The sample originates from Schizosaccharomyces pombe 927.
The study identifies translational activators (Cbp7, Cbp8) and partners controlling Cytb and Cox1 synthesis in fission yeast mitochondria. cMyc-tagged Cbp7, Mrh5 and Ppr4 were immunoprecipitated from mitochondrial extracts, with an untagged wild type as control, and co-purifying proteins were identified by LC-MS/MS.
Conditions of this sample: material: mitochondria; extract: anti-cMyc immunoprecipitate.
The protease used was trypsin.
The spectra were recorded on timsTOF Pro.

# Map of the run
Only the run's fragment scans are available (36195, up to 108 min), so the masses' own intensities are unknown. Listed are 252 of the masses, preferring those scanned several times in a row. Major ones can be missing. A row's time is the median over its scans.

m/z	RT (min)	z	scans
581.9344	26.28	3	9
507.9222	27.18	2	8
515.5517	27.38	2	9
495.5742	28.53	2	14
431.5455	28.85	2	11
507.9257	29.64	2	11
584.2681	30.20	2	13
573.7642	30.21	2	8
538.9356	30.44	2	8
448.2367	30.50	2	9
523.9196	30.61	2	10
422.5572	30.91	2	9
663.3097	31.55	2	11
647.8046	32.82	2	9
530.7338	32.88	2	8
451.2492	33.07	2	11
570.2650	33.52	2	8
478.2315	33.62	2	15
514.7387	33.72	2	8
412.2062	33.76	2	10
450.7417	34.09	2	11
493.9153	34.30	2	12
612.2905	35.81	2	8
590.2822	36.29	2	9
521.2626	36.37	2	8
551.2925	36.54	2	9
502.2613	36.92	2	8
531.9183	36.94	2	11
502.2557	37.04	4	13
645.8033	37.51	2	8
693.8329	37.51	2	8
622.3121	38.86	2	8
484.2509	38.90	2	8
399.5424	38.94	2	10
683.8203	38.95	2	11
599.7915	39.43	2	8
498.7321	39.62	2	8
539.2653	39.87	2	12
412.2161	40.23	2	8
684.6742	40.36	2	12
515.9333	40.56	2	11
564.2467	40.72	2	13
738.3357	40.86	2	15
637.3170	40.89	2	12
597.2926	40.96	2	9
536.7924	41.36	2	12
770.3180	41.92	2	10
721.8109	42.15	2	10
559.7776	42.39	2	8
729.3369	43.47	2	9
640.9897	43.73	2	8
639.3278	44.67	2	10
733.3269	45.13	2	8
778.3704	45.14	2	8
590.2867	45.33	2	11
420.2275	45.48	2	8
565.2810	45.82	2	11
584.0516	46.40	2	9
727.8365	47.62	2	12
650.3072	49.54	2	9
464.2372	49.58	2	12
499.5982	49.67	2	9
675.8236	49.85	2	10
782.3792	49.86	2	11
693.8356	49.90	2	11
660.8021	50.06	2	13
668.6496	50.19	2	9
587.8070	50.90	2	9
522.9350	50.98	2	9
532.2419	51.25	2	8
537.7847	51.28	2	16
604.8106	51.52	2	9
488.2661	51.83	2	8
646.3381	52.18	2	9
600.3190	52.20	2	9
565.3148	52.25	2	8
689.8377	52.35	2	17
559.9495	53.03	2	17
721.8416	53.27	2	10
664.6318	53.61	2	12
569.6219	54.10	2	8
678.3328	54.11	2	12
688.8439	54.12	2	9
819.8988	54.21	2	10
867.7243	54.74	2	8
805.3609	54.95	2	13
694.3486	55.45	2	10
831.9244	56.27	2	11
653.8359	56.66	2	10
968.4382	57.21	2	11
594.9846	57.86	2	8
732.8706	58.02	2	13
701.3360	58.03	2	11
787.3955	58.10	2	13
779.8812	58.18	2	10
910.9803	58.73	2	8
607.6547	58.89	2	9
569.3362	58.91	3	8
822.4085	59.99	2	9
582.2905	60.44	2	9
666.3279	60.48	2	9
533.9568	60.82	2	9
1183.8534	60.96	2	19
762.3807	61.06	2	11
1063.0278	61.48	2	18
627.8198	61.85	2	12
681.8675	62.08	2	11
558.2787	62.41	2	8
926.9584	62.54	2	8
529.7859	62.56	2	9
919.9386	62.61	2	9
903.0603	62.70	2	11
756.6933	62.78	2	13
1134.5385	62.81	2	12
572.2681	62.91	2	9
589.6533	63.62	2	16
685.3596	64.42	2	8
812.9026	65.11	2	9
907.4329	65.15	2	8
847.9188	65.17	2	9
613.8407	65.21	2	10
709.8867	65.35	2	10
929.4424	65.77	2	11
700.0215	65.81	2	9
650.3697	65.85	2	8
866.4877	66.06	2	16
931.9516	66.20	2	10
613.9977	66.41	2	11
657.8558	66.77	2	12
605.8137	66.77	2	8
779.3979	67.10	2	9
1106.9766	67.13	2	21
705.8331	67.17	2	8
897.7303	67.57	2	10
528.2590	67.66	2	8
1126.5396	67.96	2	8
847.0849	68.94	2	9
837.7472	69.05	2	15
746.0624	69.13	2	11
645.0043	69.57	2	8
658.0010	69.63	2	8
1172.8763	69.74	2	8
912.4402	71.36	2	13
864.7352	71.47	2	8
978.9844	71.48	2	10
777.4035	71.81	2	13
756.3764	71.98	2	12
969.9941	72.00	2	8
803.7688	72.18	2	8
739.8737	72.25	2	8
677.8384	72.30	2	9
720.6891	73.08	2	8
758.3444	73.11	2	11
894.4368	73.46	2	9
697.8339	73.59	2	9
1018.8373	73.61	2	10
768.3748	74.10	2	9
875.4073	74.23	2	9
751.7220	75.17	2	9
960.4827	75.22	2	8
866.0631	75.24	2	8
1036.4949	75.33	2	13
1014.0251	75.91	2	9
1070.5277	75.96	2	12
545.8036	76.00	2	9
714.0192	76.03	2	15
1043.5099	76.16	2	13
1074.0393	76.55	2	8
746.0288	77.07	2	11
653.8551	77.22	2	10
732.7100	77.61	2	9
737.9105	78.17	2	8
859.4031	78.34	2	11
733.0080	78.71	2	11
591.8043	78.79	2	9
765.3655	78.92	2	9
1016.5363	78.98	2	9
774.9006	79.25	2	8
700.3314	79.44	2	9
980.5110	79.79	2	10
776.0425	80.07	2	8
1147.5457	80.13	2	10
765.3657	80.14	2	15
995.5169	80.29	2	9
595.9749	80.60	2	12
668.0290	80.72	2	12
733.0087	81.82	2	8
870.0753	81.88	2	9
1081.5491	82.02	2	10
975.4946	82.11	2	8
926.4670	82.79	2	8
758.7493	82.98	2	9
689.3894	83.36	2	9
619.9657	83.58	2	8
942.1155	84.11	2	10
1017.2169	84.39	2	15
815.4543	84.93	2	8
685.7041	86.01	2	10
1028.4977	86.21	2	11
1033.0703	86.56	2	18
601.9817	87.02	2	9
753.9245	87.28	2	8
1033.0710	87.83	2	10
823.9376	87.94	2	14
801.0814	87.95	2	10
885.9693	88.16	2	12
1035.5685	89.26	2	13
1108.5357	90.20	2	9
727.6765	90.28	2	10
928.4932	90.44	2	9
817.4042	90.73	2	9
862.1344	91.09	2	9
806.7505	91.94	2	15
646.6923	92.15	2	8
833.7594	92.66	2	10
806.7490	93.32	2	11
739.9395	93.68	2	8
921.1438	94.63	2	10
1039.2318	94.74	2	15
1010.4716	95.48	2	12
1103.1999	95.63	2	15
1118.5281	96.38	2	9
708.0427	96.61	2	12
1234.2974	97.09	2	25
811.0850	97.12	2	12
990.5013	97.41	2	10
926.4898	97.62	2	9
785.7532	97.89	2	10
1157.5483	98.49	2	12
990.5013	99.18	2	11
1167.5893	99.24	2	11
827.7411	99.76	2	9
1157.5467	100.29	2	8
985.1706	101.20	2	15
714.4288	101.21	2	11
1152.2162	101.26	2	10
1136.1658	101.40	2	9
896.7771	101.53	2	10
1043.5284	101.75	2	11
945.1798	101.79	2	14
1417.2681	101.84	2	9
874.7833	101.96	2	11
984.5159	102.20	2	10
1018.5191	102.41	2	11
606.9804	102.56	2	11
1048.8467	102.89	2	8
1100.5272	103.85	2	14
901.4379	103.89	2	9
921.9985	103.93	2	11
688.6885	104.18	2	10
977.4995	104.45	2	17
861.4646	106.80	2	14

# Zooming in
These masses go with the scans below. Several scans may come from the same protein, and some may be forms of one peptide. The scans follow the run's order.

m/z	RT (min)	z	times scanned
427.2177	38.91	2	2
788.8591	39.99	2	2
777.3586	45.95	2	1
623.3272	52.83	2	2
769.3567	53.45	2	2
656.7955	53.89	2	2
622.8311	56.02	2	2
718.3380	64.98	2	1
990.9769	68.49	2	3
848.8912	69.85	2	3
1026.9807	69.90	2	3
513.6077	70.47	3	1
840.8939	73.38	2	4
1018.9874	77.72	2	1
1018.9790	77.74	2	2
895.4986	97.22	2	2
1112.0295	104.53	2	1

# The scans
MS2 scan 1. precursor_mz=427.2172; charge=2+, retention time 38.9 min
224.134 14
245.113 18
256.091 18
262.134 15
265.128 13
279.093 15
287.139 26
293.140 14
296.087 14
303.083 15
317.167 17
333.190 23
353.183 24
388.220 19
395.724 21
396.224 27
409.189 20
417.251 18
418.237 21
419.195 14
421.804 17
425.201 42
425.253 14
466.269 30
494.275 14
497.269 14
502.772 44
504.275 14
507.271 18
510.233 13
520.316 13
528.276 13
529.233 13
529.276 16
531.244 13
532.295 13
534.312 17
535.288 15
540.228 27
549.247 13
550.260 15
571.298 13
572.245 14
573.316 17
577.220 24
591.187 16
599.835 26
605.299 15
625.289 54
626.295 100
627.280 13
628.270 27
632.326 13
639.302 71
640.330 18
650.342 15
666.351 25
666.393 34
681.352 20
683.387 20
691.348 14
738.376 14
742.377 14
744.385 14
Fragment annotation: y3 425.201; y4 540.228; y5 639.302; y2-17 245.113
Proposed sequence: TIVDYDK - 90%

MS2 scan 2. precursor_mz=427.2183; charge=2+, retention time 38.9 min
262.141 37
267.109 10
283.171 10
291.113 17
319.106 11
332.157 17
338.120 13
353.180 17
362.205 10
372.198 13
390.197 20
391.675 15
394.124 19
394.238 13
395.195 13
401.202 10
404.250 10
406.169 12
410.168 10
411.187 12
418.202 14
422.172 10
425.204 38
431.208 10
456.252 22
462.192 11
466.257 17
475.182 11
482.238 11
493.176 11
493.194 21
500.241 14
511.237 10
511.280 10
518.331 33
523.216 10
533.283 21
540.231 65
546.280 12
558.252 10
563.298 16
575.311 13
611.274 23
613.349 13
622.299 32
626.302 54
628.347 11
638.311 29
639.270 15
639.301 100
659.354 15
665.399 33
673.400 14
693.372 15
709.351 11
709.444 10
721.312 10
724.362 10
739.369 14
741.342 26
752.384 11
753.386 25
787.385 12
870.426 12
The same precursor as scan 1 and at about the same time. Shared peaks include scan 1's y3, y4 and y5.
Fragment annotation: y2 262.141; y3 425.204; y4 540.231; y5 639.301; y6 752.384; internal DYD 394.124; internal VDYD 493.194
Proposed sequence: TIVDYDK - 99%

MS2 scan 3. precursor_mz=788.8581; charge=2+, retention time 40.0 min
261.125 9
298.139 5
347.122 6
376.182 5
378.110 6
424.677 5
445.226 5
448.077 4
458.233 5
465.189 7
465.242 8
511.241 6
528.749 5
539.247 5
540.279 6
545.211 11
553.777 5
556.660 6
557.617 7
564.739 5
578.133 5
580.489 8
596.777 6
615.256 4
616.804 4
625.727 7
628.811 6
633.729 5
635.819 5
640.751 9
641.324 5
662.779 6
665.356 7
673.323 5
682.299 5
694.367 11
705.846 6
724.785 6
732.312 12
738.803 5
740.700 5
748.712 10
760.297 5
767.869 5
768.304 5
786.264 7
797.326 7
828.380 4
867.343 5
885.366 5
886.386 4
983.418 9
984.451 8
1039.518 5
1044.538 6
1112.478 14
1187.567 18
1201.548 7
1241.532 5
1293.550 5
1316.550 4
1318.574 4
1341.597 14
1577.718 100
Fragment annotation: y3 376.182; y4 539.247; y6 797.326; y8 983.418; y9 1112.478; y10 1241.532; b4 465.242; b10 1201.548; y7-17 867.343
Proposed sequence: HVVEEVSEEYNDK - 90%

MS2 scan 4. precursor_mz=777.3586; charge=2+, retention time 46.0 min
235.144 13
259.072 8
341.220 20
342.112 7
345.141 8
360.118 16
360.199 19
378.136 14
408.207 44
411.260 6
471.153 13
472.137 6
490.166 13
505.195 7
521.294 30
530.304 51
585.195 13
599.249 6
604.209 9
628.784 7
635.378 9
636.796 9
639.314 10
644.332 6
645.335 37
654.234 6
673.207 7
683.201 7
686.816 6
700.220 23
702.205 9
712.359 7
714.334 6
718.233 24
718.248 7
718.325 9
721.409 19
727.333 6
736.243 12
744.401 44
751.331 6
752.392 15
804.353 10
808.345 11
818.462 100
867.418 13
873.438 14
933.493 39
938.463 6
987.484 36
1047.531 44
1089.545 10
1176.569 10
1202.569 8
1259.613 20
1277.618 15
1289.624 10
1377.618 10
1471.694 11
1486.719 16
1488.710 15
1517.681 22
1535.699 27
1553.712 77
Fragment annotation: y4 408.207; y5 521.294; y7 721.409; y8 818.462; y9 933.493; y10 1047.531; y11 1176.569; y12 1277.618; y12^2 639.314; b3 378.136; b6 736.243; y12-18 1259.613; b2-18 259.072; b3-18 360.118; b6-18 718.233; internal TEN 345.141; internal PSLL 411.260
Proposed sequence: EM(ox)TENDPSLLSSSK - 99%

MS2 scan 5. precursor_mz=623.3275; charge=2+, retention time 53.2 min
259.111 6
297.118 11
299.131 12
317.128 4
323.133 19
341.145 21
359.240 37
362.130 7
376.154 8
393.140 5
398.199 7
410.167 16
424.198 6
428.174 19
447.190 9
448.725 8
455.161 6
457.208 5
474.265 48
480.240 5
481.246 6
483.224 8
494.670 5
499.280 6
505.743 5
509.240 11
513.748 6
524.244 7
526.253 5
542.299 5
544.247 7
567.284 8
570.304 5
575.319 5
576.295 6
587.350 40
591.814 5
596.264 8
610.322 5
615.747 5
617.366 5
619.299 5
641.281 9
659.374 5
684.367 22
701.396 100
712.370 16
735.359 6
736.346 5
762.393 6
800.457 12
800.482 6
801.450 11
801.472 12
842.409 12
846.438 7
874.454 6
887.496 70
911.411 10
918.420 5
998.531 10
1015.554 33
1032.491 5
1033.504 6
Fragment annotation: y3 359.240; y4 474.265; y5 587.350; y6 701.396; y7 800.457; y8 887.496; y9 1015.554; y6-17 684.367; y9-17 998.531; y9-18^2 499.280; b3-18 341.145; b4-18 428.174; b6-18 641.281
Proposed sequence: ETQSVNLN(deam)ALR - 99%

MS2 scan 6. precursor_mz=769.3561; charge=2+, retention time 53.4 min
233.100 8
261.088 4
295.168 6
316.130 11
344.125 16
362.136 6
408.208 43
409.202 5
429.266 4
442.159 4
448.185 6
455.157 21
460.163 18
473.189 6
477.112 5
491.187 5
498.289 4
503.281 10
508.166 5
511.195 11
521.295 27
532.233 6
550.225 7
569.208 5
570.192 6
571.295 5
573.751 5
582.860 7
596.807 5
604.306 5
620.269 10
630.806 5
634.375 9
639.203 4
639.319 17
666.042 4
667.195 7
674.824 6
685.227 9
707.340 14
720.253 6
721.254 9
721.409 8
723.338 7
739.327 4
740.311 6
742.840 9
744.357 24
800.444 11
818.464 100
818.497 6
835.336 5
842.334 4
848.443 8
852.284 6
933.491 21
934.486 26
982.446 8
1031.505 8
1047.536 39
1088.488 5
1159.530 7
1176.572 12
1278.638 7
Relative to scan 4, this peptide measures about 16.01 Da lighter. The peaks in common include that scan's y4, y5, y7, y8, y9, y10, y11 and y12^2. Shifted by that mass: that scan's b3 to 362.136, b6 to 720.253.
Fragment annotation: y4 408.208; y5 521.295; y6 634.375; y7 721.409; y8 818.464; y9 933.491; y10 1047.536; y11 1176.572; y12^2 639.319; b2 261.088; b3 362.136; b4 491.187; b6 720.253; y5-18 503.281; y8-18 800.444; y11-17 1159.530; y12-17^2 630.806; b3-18 344.125; a2 233.100
Proposed sequence: EMTENDPSLLSSSK - 99%

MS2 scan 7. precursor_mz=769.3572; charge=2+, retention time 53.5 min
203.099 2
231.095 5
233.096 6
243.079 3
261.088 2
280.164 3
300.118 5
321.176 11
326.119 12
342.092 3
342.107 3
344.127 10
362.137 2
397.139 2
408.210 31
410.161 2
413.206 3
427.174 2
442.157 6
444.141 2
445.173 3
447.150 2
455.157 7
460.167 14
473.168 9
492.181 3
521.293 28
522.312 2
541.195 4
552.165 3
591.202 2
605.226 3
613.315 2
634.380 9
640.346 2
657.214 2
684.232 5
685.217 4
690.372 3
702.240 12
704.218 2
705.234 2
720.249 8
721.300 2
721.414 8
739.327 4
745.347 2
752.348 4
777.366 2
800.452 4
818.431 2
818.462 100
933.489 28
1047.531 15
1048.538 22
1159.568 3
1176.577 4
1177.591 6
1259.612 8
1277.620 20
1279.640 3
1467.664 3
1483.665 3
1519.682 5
Same precursor as scan 6 and at about the same time. The peaks in common include scan 6's y4, y5, y6, y7, y8, y9, y10 and y11.
Fragment annotation: y3 321.176; y4 408.210; y5 521.293; y6 634.380; y7 721.414; y8 818.462; y9 933.489; y10 1047.531; y11 1176.577; y12 1277.620; b2 261.088; b3 362.137; b5 605.226; b6 720.249; y8-18 800.452; y12-18 1259.612; b2-18 243.079; b3-18 344.127; b4-18 473.168; b6-18 702.240; a2 233.096; internal DPS 300.118; internal DPSL 413.206; internal TEND 460.167
Proposed sequence: EMTENDPSLLSSSK - 99%

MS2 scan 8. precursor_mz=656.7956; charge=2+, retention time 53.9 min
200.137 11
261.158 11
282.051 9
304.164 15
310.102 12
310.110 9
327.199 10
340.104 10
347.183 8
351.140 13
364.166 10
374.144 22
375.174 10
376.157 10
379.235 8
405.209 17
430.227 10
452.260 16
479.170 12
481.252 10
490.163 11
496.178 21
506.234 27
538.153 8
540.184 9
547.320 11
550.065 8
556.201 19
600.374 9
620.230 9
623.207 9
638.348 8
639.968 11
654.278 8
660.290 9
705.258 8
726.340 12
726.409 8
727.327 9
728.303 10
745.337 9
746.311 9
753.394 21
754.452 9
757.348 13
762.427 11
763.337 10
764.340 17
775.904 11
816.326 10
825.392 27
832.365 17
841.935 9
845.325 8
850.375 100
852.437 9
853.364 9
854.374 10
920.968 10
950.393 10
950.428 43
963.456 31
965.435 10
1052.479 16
Fragment annotation: y2 261.158; y4 506.234; y6 763.337; y7 850.375; y8 963.456; y3-17 375.174; y6-18 745.337; y6-17 746.311; y7-18 832.365; b6-18 660.290
Proposed sequence: DSFLSQENMNK - 99%

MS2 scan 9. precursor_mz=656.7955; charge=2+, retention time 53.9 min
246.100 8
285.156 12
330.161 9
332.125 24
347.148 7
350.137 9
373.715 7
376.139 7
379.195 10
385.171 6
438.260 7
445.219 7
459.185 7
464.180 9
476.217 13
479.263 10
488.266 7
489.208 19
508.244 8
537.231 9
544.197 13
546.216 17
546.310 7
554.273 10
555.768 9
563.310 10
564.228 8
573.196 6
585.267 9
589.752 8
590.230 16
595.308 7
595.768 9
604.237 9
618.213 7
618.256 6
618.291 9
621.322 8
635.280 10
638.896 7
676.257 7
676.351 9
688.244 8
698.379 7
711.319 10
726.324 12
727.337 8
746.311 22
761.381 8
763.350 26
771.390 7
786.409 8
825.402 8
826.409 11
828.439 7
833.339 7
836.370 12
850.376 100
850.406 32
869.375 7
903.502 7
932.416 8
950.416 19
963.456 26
Same precursor as scan 8 and at about the same time. The peaks in common include scan 8's y6, y7 and y8.
Fragment annotation: y5 635.280; y6 763.350; y7 850.376; y8 963.456; y9^2 555.768; b3 350.137; y4-17 489.208; y5-17 618.256; y6-17 746.311; y7-17 833.339; b3-18 332.125; internal SQEN 459.185
Proposed sequence: DSFLSQENMNK - 99%

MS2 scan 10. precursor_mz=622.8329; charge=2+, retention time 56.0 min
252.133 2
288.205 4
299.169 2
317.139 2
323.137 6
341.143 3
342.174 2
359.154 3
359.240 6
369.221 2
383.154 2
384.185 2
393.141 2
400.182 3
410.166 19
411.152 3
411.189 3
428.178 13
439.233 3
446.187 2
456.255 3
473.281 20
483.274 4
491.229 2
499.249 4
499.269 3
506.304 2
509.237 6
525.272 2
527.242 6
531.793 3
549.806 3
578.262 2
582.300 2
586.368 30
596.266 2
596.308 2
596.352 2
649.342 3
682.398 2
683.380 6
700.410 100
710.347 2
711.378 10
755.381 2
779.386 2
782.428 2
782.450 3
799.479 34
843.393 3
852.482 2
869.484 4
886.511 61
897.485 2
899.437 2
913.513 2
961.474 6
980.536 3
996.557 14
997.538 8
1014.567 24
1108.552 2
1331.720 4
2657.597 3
Relative to scan 5, the neutral mass is about 0.99 Da lighter. Shared peaks include scan 5's y3. Moved by the same mass: scan 5's y4 to 473.281, y5 to 586.368, y6 to 700.410, y7 to 799.479, y8 to 886.511.
Fragment annotation: y2 288.205; y3 359.240; y4 473.281; y5 586.368; y6 700.410; y7 799.479; y8 886.511; y9 1014.567; b3 359.154; b4 446.187; y4-17 456.255; y6-17 683.380; y7-17 782.450; y8-17 869.484; y9-18 996.557; y9-17 997.538; y9-17^2 499.269; b3-18 341.143; b4-18 428.178; b5-18 527.242; internal LNA 299.169; internal NLN 342.174
Proposed sequence: ETQSVNLNALR - 99%

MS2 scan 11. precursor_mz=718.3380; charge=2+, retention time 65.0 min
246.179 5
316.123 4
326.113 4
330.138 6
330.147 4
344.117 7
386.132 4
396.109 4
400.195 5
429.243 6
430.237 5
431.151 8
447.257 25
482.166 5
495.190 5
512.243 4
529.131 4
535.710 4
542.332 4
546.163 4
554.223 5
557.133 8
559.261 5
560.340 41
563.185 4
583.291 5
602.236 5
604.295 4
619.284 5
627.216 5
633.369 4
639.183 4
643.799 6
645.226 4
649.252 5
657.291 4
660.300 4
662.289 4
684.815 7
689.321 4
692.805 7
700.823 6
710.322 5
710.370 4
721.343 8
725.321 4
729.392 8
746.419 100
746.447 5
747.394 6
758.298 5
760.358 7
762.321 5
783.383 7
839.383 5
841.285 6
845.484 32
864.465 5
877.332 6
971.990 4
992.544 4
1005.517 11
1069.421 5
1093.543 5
Fragment annotation: y2 246.179; y4 447.257; y5 560.340; y6 746.419; y7 845.484; y8 1005.517; b3 344.117; b4 431.151; y4-18 429.243; y5-18 542.332; y6-17 729.392; b3-18 326.113; a3 316.123
Proposed sequence: DNNSC(cam)VWLNSVK - 99%

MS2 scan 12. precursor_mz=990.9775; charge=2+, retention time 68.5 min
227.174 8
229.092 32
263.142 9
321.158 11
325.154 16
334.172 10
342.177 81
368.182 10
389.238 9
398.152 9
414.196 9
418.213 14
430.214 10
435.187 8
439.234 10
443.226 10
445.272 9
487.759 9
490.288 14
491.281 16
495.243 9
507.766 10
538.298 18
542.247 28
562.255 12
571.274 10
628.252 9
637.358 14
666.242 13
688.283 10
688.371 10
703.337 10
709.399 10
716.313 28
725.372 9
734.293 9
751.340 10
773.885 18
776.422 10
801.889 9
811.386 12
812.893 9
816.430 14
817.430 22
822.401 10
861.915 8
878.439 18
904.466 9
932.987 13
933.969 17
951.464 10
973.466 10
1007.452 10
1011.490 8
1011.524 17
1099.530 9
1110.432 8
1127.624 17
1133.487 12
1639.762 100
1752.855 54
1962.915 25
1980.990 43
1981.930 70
Fragment annotation: y3 389.238; y4 490.288; y5 637.358; y9 1011.490; y15 1639.762; y16 1752.855; y17^2 933.969; b2 229.092; b3 342.177; b4 439.234; b5 538.298; y15-18^2 811.386; b3-17 325.154; internal SEAF 435.187; internal PVDTE 542.247
Proposed sequence: NNLPVDTESSSEAFTIEK - 99%

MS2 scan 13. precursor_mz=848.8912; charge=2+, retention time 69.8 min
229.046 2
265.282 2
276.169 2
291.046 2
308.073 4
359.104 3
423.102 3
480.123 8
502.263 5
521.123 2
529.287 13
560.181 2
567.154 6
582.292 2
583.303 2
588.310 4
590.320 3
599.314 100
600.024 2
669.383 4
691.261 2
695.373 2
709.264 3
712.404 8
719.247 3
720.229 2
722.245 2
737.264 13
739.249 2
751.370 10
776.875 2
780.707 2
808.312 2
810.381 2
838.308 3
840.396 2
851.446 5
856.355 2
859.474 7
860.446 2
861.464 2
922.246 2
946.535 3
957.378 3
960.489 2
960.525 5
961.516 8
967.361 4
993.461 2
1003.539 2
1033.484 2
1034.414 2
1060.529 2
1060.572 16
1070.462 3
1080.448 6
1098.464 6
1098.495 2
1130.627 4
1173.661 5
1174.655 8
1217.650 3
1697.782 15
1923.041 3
Fragment annotation: y2 276.169; y4 502.263; y5 599.314; y6 712.404; y7 859.474; y8 960.525; y10 1130.627; y11 1217.650; b2 308.073; b3 423.102; b4 480.123; b5 567.154; b7 737.264; b8 838.308; b10 1098.464; y5-17 582.292; y6-17 695.373; b3-64 359.104; b6-64 560.181; b7-18 719.247; b9-18 967.361; b10-18 1080.448; a7 709.264; a10 1070.462
Proposed sequence: M(ox)C(cam)DGSGITFLPPETR - 99%

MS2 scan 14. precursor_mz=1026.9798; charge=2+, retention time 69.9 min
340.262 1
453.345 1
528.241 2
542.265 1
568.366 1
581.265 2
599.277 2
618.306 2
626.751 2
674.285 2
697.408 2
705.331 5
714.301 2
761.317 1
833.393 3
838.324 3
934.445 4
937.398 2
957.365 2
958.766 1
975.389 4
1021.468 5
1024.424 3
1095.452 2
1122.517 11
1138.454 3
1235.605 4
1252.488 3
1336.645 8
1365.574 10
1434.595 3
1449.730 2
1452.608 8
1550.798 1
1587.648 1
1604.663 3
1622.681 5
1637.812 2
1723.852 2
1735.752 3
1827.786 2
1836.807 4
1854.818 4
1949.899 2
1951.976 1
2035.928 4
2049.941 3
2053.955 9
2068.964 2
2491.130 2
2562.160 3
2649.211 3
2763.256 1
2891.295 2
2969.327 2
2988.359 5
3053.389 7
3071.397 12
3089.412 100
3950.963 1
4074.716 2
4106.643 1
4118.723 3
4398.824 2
Fragment annotation: y7 838.324; y8 937.398; y9 1024.424; y10 1095.452; b3 340.262; b4 453.345; b5 568.366; b6 697.408
Proposed sequence: IIILDEC(cam)TASVDDAM(ox)DQK - 90%

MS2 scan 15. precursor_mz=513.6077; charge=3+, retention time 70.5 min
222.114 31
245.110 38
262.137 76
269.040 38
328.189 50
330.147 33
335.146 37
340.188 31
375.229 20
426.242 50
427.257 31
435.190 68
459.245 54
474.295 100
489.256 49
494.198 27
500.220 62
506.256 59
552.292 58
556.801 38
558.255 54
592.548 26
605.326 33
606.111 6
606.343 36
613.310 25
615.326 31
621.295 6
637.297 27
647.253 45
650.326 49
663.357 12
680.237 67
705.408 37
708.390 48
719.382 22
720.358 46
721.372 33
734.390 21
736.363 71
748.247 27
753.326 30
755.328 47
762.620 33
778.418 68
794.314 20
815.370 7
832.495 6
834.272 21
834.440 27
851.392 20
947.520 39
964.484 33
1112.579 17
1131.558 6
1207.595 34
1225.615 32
Fragment annotation: y2 262.137; y3 375.229; y4 474.295; y5 605.326; y7 832.495; y8 947.520; y10 1225.615; y10^2 613.310; y12^2 719.382; y2-17 245.110; y10-18 1207.595; internal IVD 328.189
Proposed sequence: TIVDYDKVMVLDK - 99%

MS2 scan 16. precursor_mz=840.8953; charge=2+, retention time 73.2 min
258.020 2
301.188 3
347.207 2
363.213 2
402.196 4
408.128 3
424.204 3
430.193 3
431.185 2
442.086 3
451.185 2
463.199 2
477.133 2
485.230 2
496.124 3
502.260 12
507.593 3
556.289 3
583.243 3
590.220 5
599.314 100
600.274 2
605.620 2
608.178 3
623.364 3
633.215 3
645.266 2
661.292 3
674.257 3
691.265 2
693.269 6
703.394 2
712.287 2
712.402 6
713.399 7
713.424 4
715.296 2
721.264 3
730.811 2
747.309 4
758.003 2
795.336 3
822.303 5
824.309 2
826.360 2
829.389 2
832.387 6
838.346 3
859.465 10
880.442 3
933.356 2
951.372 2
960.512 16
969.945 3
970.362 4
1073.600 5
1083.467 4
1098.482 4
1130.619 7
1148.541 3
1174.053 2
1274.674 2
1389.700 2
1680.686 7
Against scan 13, the neutral mass is about 15.99 Da lighter. The peaks in common include scan 13's y4, y5, y6, y7, y8 and y10. Shifted by that mass: that scan's b7 to 721.264, b8 to 822.303.
Fragment annotation: y4 502.260; y5 599.314; y6 712.402; y7 859.465; y8 960.512; y9 1073.600; y10 1130.619; y12 1274.674; y13 1389.700; b6 608.178; b7 721.264; b8 822.303; y4-17 485.230; b9-18 951.372; a7 693.269
Proposed sequence: MC(cam)DGSGITFLPPETR - 99%

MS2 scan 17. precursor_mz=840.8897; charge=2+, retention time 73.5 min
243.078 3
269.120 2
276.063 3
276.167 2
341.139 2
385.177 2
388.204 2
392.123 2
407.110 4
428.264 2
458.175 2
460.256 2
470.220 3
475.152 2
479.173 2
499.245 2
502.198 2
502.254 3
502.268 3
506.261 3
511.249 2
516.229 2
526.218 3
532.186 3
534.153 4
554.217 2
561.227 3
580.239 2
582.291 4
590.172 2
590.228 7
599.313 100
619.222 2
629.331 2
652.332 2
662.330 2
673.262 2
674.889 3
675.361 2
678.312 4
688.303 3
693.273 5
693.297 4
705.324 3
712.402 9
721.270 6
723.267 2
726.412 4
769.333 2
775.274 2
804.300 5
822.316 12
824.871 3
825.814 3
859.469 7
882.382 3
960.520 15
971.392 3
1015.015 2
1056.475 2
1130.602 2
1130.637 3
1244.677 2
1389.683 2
The same precursor as scan 16 and at about the same time. Recurring here: scan 16's b8, y4, y5, y6, y7, y8, y10 and y13.
Fragment annotation: y2 276.167; y4 502.268; y5 599.313; y6 712.402; y7 859.469; y8 960.520; y10 1130.637; y13 1389.683; b3 407.110; b7 721.270; b8 822.316; y5-17 582.291; y12-17^2 629.331; b6-18 590.172; b8-18 804.300; a7 693.273
Proposed sequence: MC(cam)DGSGITFLPPETR - 99%

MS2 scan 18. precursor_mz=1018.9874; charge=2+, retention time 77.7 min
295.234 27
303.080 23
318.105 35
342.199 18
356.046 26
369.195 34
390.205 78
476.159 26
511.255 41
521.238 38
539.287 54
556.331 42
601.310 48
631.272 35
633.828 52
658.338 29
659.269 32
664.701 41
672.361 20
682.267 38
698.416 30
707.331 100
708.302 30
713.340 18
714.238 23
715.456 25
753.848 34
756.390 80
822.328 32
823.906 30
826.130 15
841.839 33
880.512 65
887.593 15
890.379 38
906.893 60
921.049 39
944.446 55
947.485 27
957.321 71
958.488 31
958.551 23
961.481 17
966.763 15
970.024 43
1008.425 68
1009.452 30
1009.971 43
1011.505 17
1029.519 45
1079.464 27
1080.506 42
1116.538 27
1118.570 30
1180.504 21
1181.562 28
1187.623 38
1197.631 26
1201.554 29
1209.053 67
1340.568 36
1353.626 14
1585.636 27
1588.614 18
Relative to scan 14, the neutral mass is about 15.98 Da lighter. Moved by the same mass: scan 14's y7 to 822.328, y9 to 1008.425, y10 to 1079.464.
Fragment annotation: y4 521.238; y7 822.328; y9 1008.425; y10 1079.464; y11 1180.504; b8 958.488; b9 1029.519; b9-18 1011.505; prec-18^2 1009.971
Proposed sequence: IIILDEC(cam)TASVDDAMDQK - 90%

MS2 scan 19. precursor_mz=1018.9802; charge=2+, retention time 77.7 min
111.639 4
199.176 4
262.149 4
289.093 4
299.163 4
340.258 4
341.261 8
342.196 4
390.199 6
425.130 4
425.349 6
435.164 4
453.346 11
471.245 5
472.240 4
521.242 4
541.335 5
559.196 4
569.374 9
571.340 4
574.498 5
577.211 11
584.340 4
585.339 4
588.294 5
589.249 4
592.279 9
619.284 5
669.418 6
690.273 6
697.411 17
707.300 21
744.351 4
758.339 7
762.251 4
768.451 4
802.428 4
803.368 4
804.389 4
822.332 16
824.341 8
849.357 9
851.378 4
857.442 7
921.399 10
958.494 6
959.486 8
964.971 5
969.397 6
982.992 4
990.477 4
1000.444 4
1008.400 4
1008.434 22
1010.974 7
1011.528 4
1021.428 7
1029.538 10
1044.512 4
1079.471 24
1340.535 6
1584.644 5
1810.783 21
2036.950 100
Same precursor as scan 18 and at about the same time. Shared peaks include scan 18's b8, b9, y4, y7, y9 and y10.
Fragment annotation: y3 390.199; y4 521.242; y5 592.279; y6 707.300; y7 822.332; y8 921.399; y9 1008.434; y10 1079.471; y12 1340.535; y14 1584.644; y15^2 849.357; y16 1810.783; b3 340.258; b4 453.346; b6 697.411; b7 857.442; b8 958.494; b9 1029.538; y6-17 690.273; b9-18 1011.528; a4 425.349; a6 669.418; prec 2036.950; internal ILDE 471.245
Proposed sequence: IIILDEC(cam)TASVDDAMDQK - 99%

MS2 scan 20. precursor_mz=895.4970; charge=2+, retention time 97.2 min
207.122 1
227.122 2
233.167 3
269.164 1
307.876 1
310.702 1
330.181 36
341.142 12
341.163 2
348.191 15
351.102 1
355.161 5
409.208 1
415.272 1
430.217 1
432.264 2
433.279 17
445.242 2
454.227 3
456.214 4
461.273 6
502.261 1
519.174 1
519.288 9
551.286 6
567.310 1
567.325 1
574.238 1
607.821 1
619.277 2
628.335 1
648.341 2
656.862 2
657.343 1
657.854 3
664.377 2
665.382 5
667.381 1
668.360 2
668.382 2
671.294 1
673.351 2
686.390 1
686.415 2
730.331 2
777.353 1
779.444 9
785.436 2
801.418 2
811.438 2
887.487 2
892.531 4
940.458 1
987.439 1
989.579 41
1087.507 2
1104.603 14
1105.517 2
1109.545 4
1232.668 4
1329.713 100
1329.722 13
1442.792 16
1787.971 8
Fragment annotation: y4 432.264; y5 519.288; y7 779.444; y8 892.531; y9 989.579; y10 1104.603; y11 1232.668; y12 1329.713; y13 1442.792; b3 348.191; b4 461.273; b6 686.390; b7 801.418; y5-17 502.261; y6-18 648.341; y11-18^2 607.821; b3-18 330.181; b6-18 668.382; a4 433.279; internal SFIP 445.242; internal IPQD 454.227; internal PQDPI 551.286
Proposed sequence: ISFIPQDPILFSGTVR - 99%

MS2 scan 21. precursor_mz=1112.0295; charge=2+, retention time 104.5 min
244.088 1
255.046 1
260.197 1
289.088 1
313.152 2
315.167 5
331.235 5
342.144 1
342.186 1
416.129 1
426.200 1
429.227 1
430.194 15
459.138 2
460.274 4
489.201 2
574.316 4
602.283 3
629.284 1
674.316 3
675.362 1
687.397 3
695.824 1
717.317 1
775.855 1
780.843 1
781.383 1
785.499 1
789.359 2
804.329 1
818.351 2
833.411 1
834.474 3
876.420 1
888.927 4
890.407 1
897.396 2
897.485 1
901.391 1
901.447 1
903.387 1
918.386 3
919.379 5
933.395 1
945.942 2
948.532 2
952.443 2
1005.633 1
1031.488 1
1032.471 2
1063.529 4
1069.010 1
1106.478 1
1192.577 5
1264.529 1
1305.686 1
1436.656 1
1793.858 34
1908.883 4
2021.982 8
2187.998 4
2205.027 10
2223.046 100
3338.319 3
Fragment annotation: y2 260.197; y3 331.235; y4 460.274; y5 574.316; y6 687.397; y7 834.474; y8 948.532; y9 1063.529; y10 1192.577; y11 1305.686; y15 1793.858; y16 1908.883; y17 2021.982; b3 315.167; b4 430.194; b6 674.316; b8 918.386; b9 1031.488; y15-17^2 888.927; y16-18^2 945.942; prec 2223.046; internal PFDE 489.201; internal PFDEL 602.283
Proposed sequence: SNLDPFDELEDNFLNEALK - 99%

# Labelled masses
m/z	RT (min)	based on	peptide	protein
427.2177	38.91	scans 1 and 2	TIVDYDK	abc4 (or a close relative)
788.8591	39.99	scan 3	HVVEEVSEEYNDK	SPAP8A3.03
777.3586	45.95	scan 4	EM(ox)TENDPSLLSSSK	SPAP8A3.03
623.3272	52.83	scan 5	ETQSVNLN(deam)ALR	abc4
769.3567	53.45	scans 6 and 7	EMTENDPSLLSSSK	SPAP8A3.03
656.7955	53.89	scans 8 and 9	DSFLSQENMNK	SPAP8A3.03
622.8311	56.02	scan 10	ETQSVNLNALR	abc4
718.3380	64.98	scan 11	DNNSC(cam)VWLNSVK	SPAP8A3.03
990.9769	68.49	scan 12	NNLPVDTESSSEAFTIEK	SPAP8A3.03
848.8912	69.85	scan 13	M(ox)C(cam)DGSGITFLPPETR	abc4
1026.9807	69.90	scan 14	IIILDEC(cam)TASVDDAM(ox)DQK	abc4
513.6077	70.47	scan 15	TIVDYDKVMVLDK	abc4
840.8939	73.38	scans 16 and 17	MC(cam)DGSGITFLPPETR	abc4
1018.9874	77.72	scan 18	IIILDEC(cam)TASVDDAMDQK	abc4
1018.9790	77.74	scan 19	IIILDEC(cam)TASVDDAMDQK	abc4
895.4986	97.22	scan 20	ISFIPQDPILFSGTVR	abc4
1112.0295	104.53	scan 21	SNLDPFDELEDNFLNEALK	abc4

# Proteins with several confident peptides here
- Scans 1, 2, 5, 10, 13, 14, 15, 16, 17, 18, 19, 20 and 21: 7 peptides of ATP-binding cassette transporter abc4 (abc4, Q9P7V2). These scans cover residues 1276-1286, 1289-1323, 1376-1393, 1416-1428 and 1450-1464 of its 1469 residues. 1 of the peptides could also come from a close relative.
- Scans 3, 4, 6, 7, 8, 9, 11 and 12: 5 peptides of Uncharacterized zinc transporter P8A3.03 (SPAP8A3.03, Q9UT11). These scans cover residues 34-44, 56-69, 95-124 and 282-294 of its 453 residues.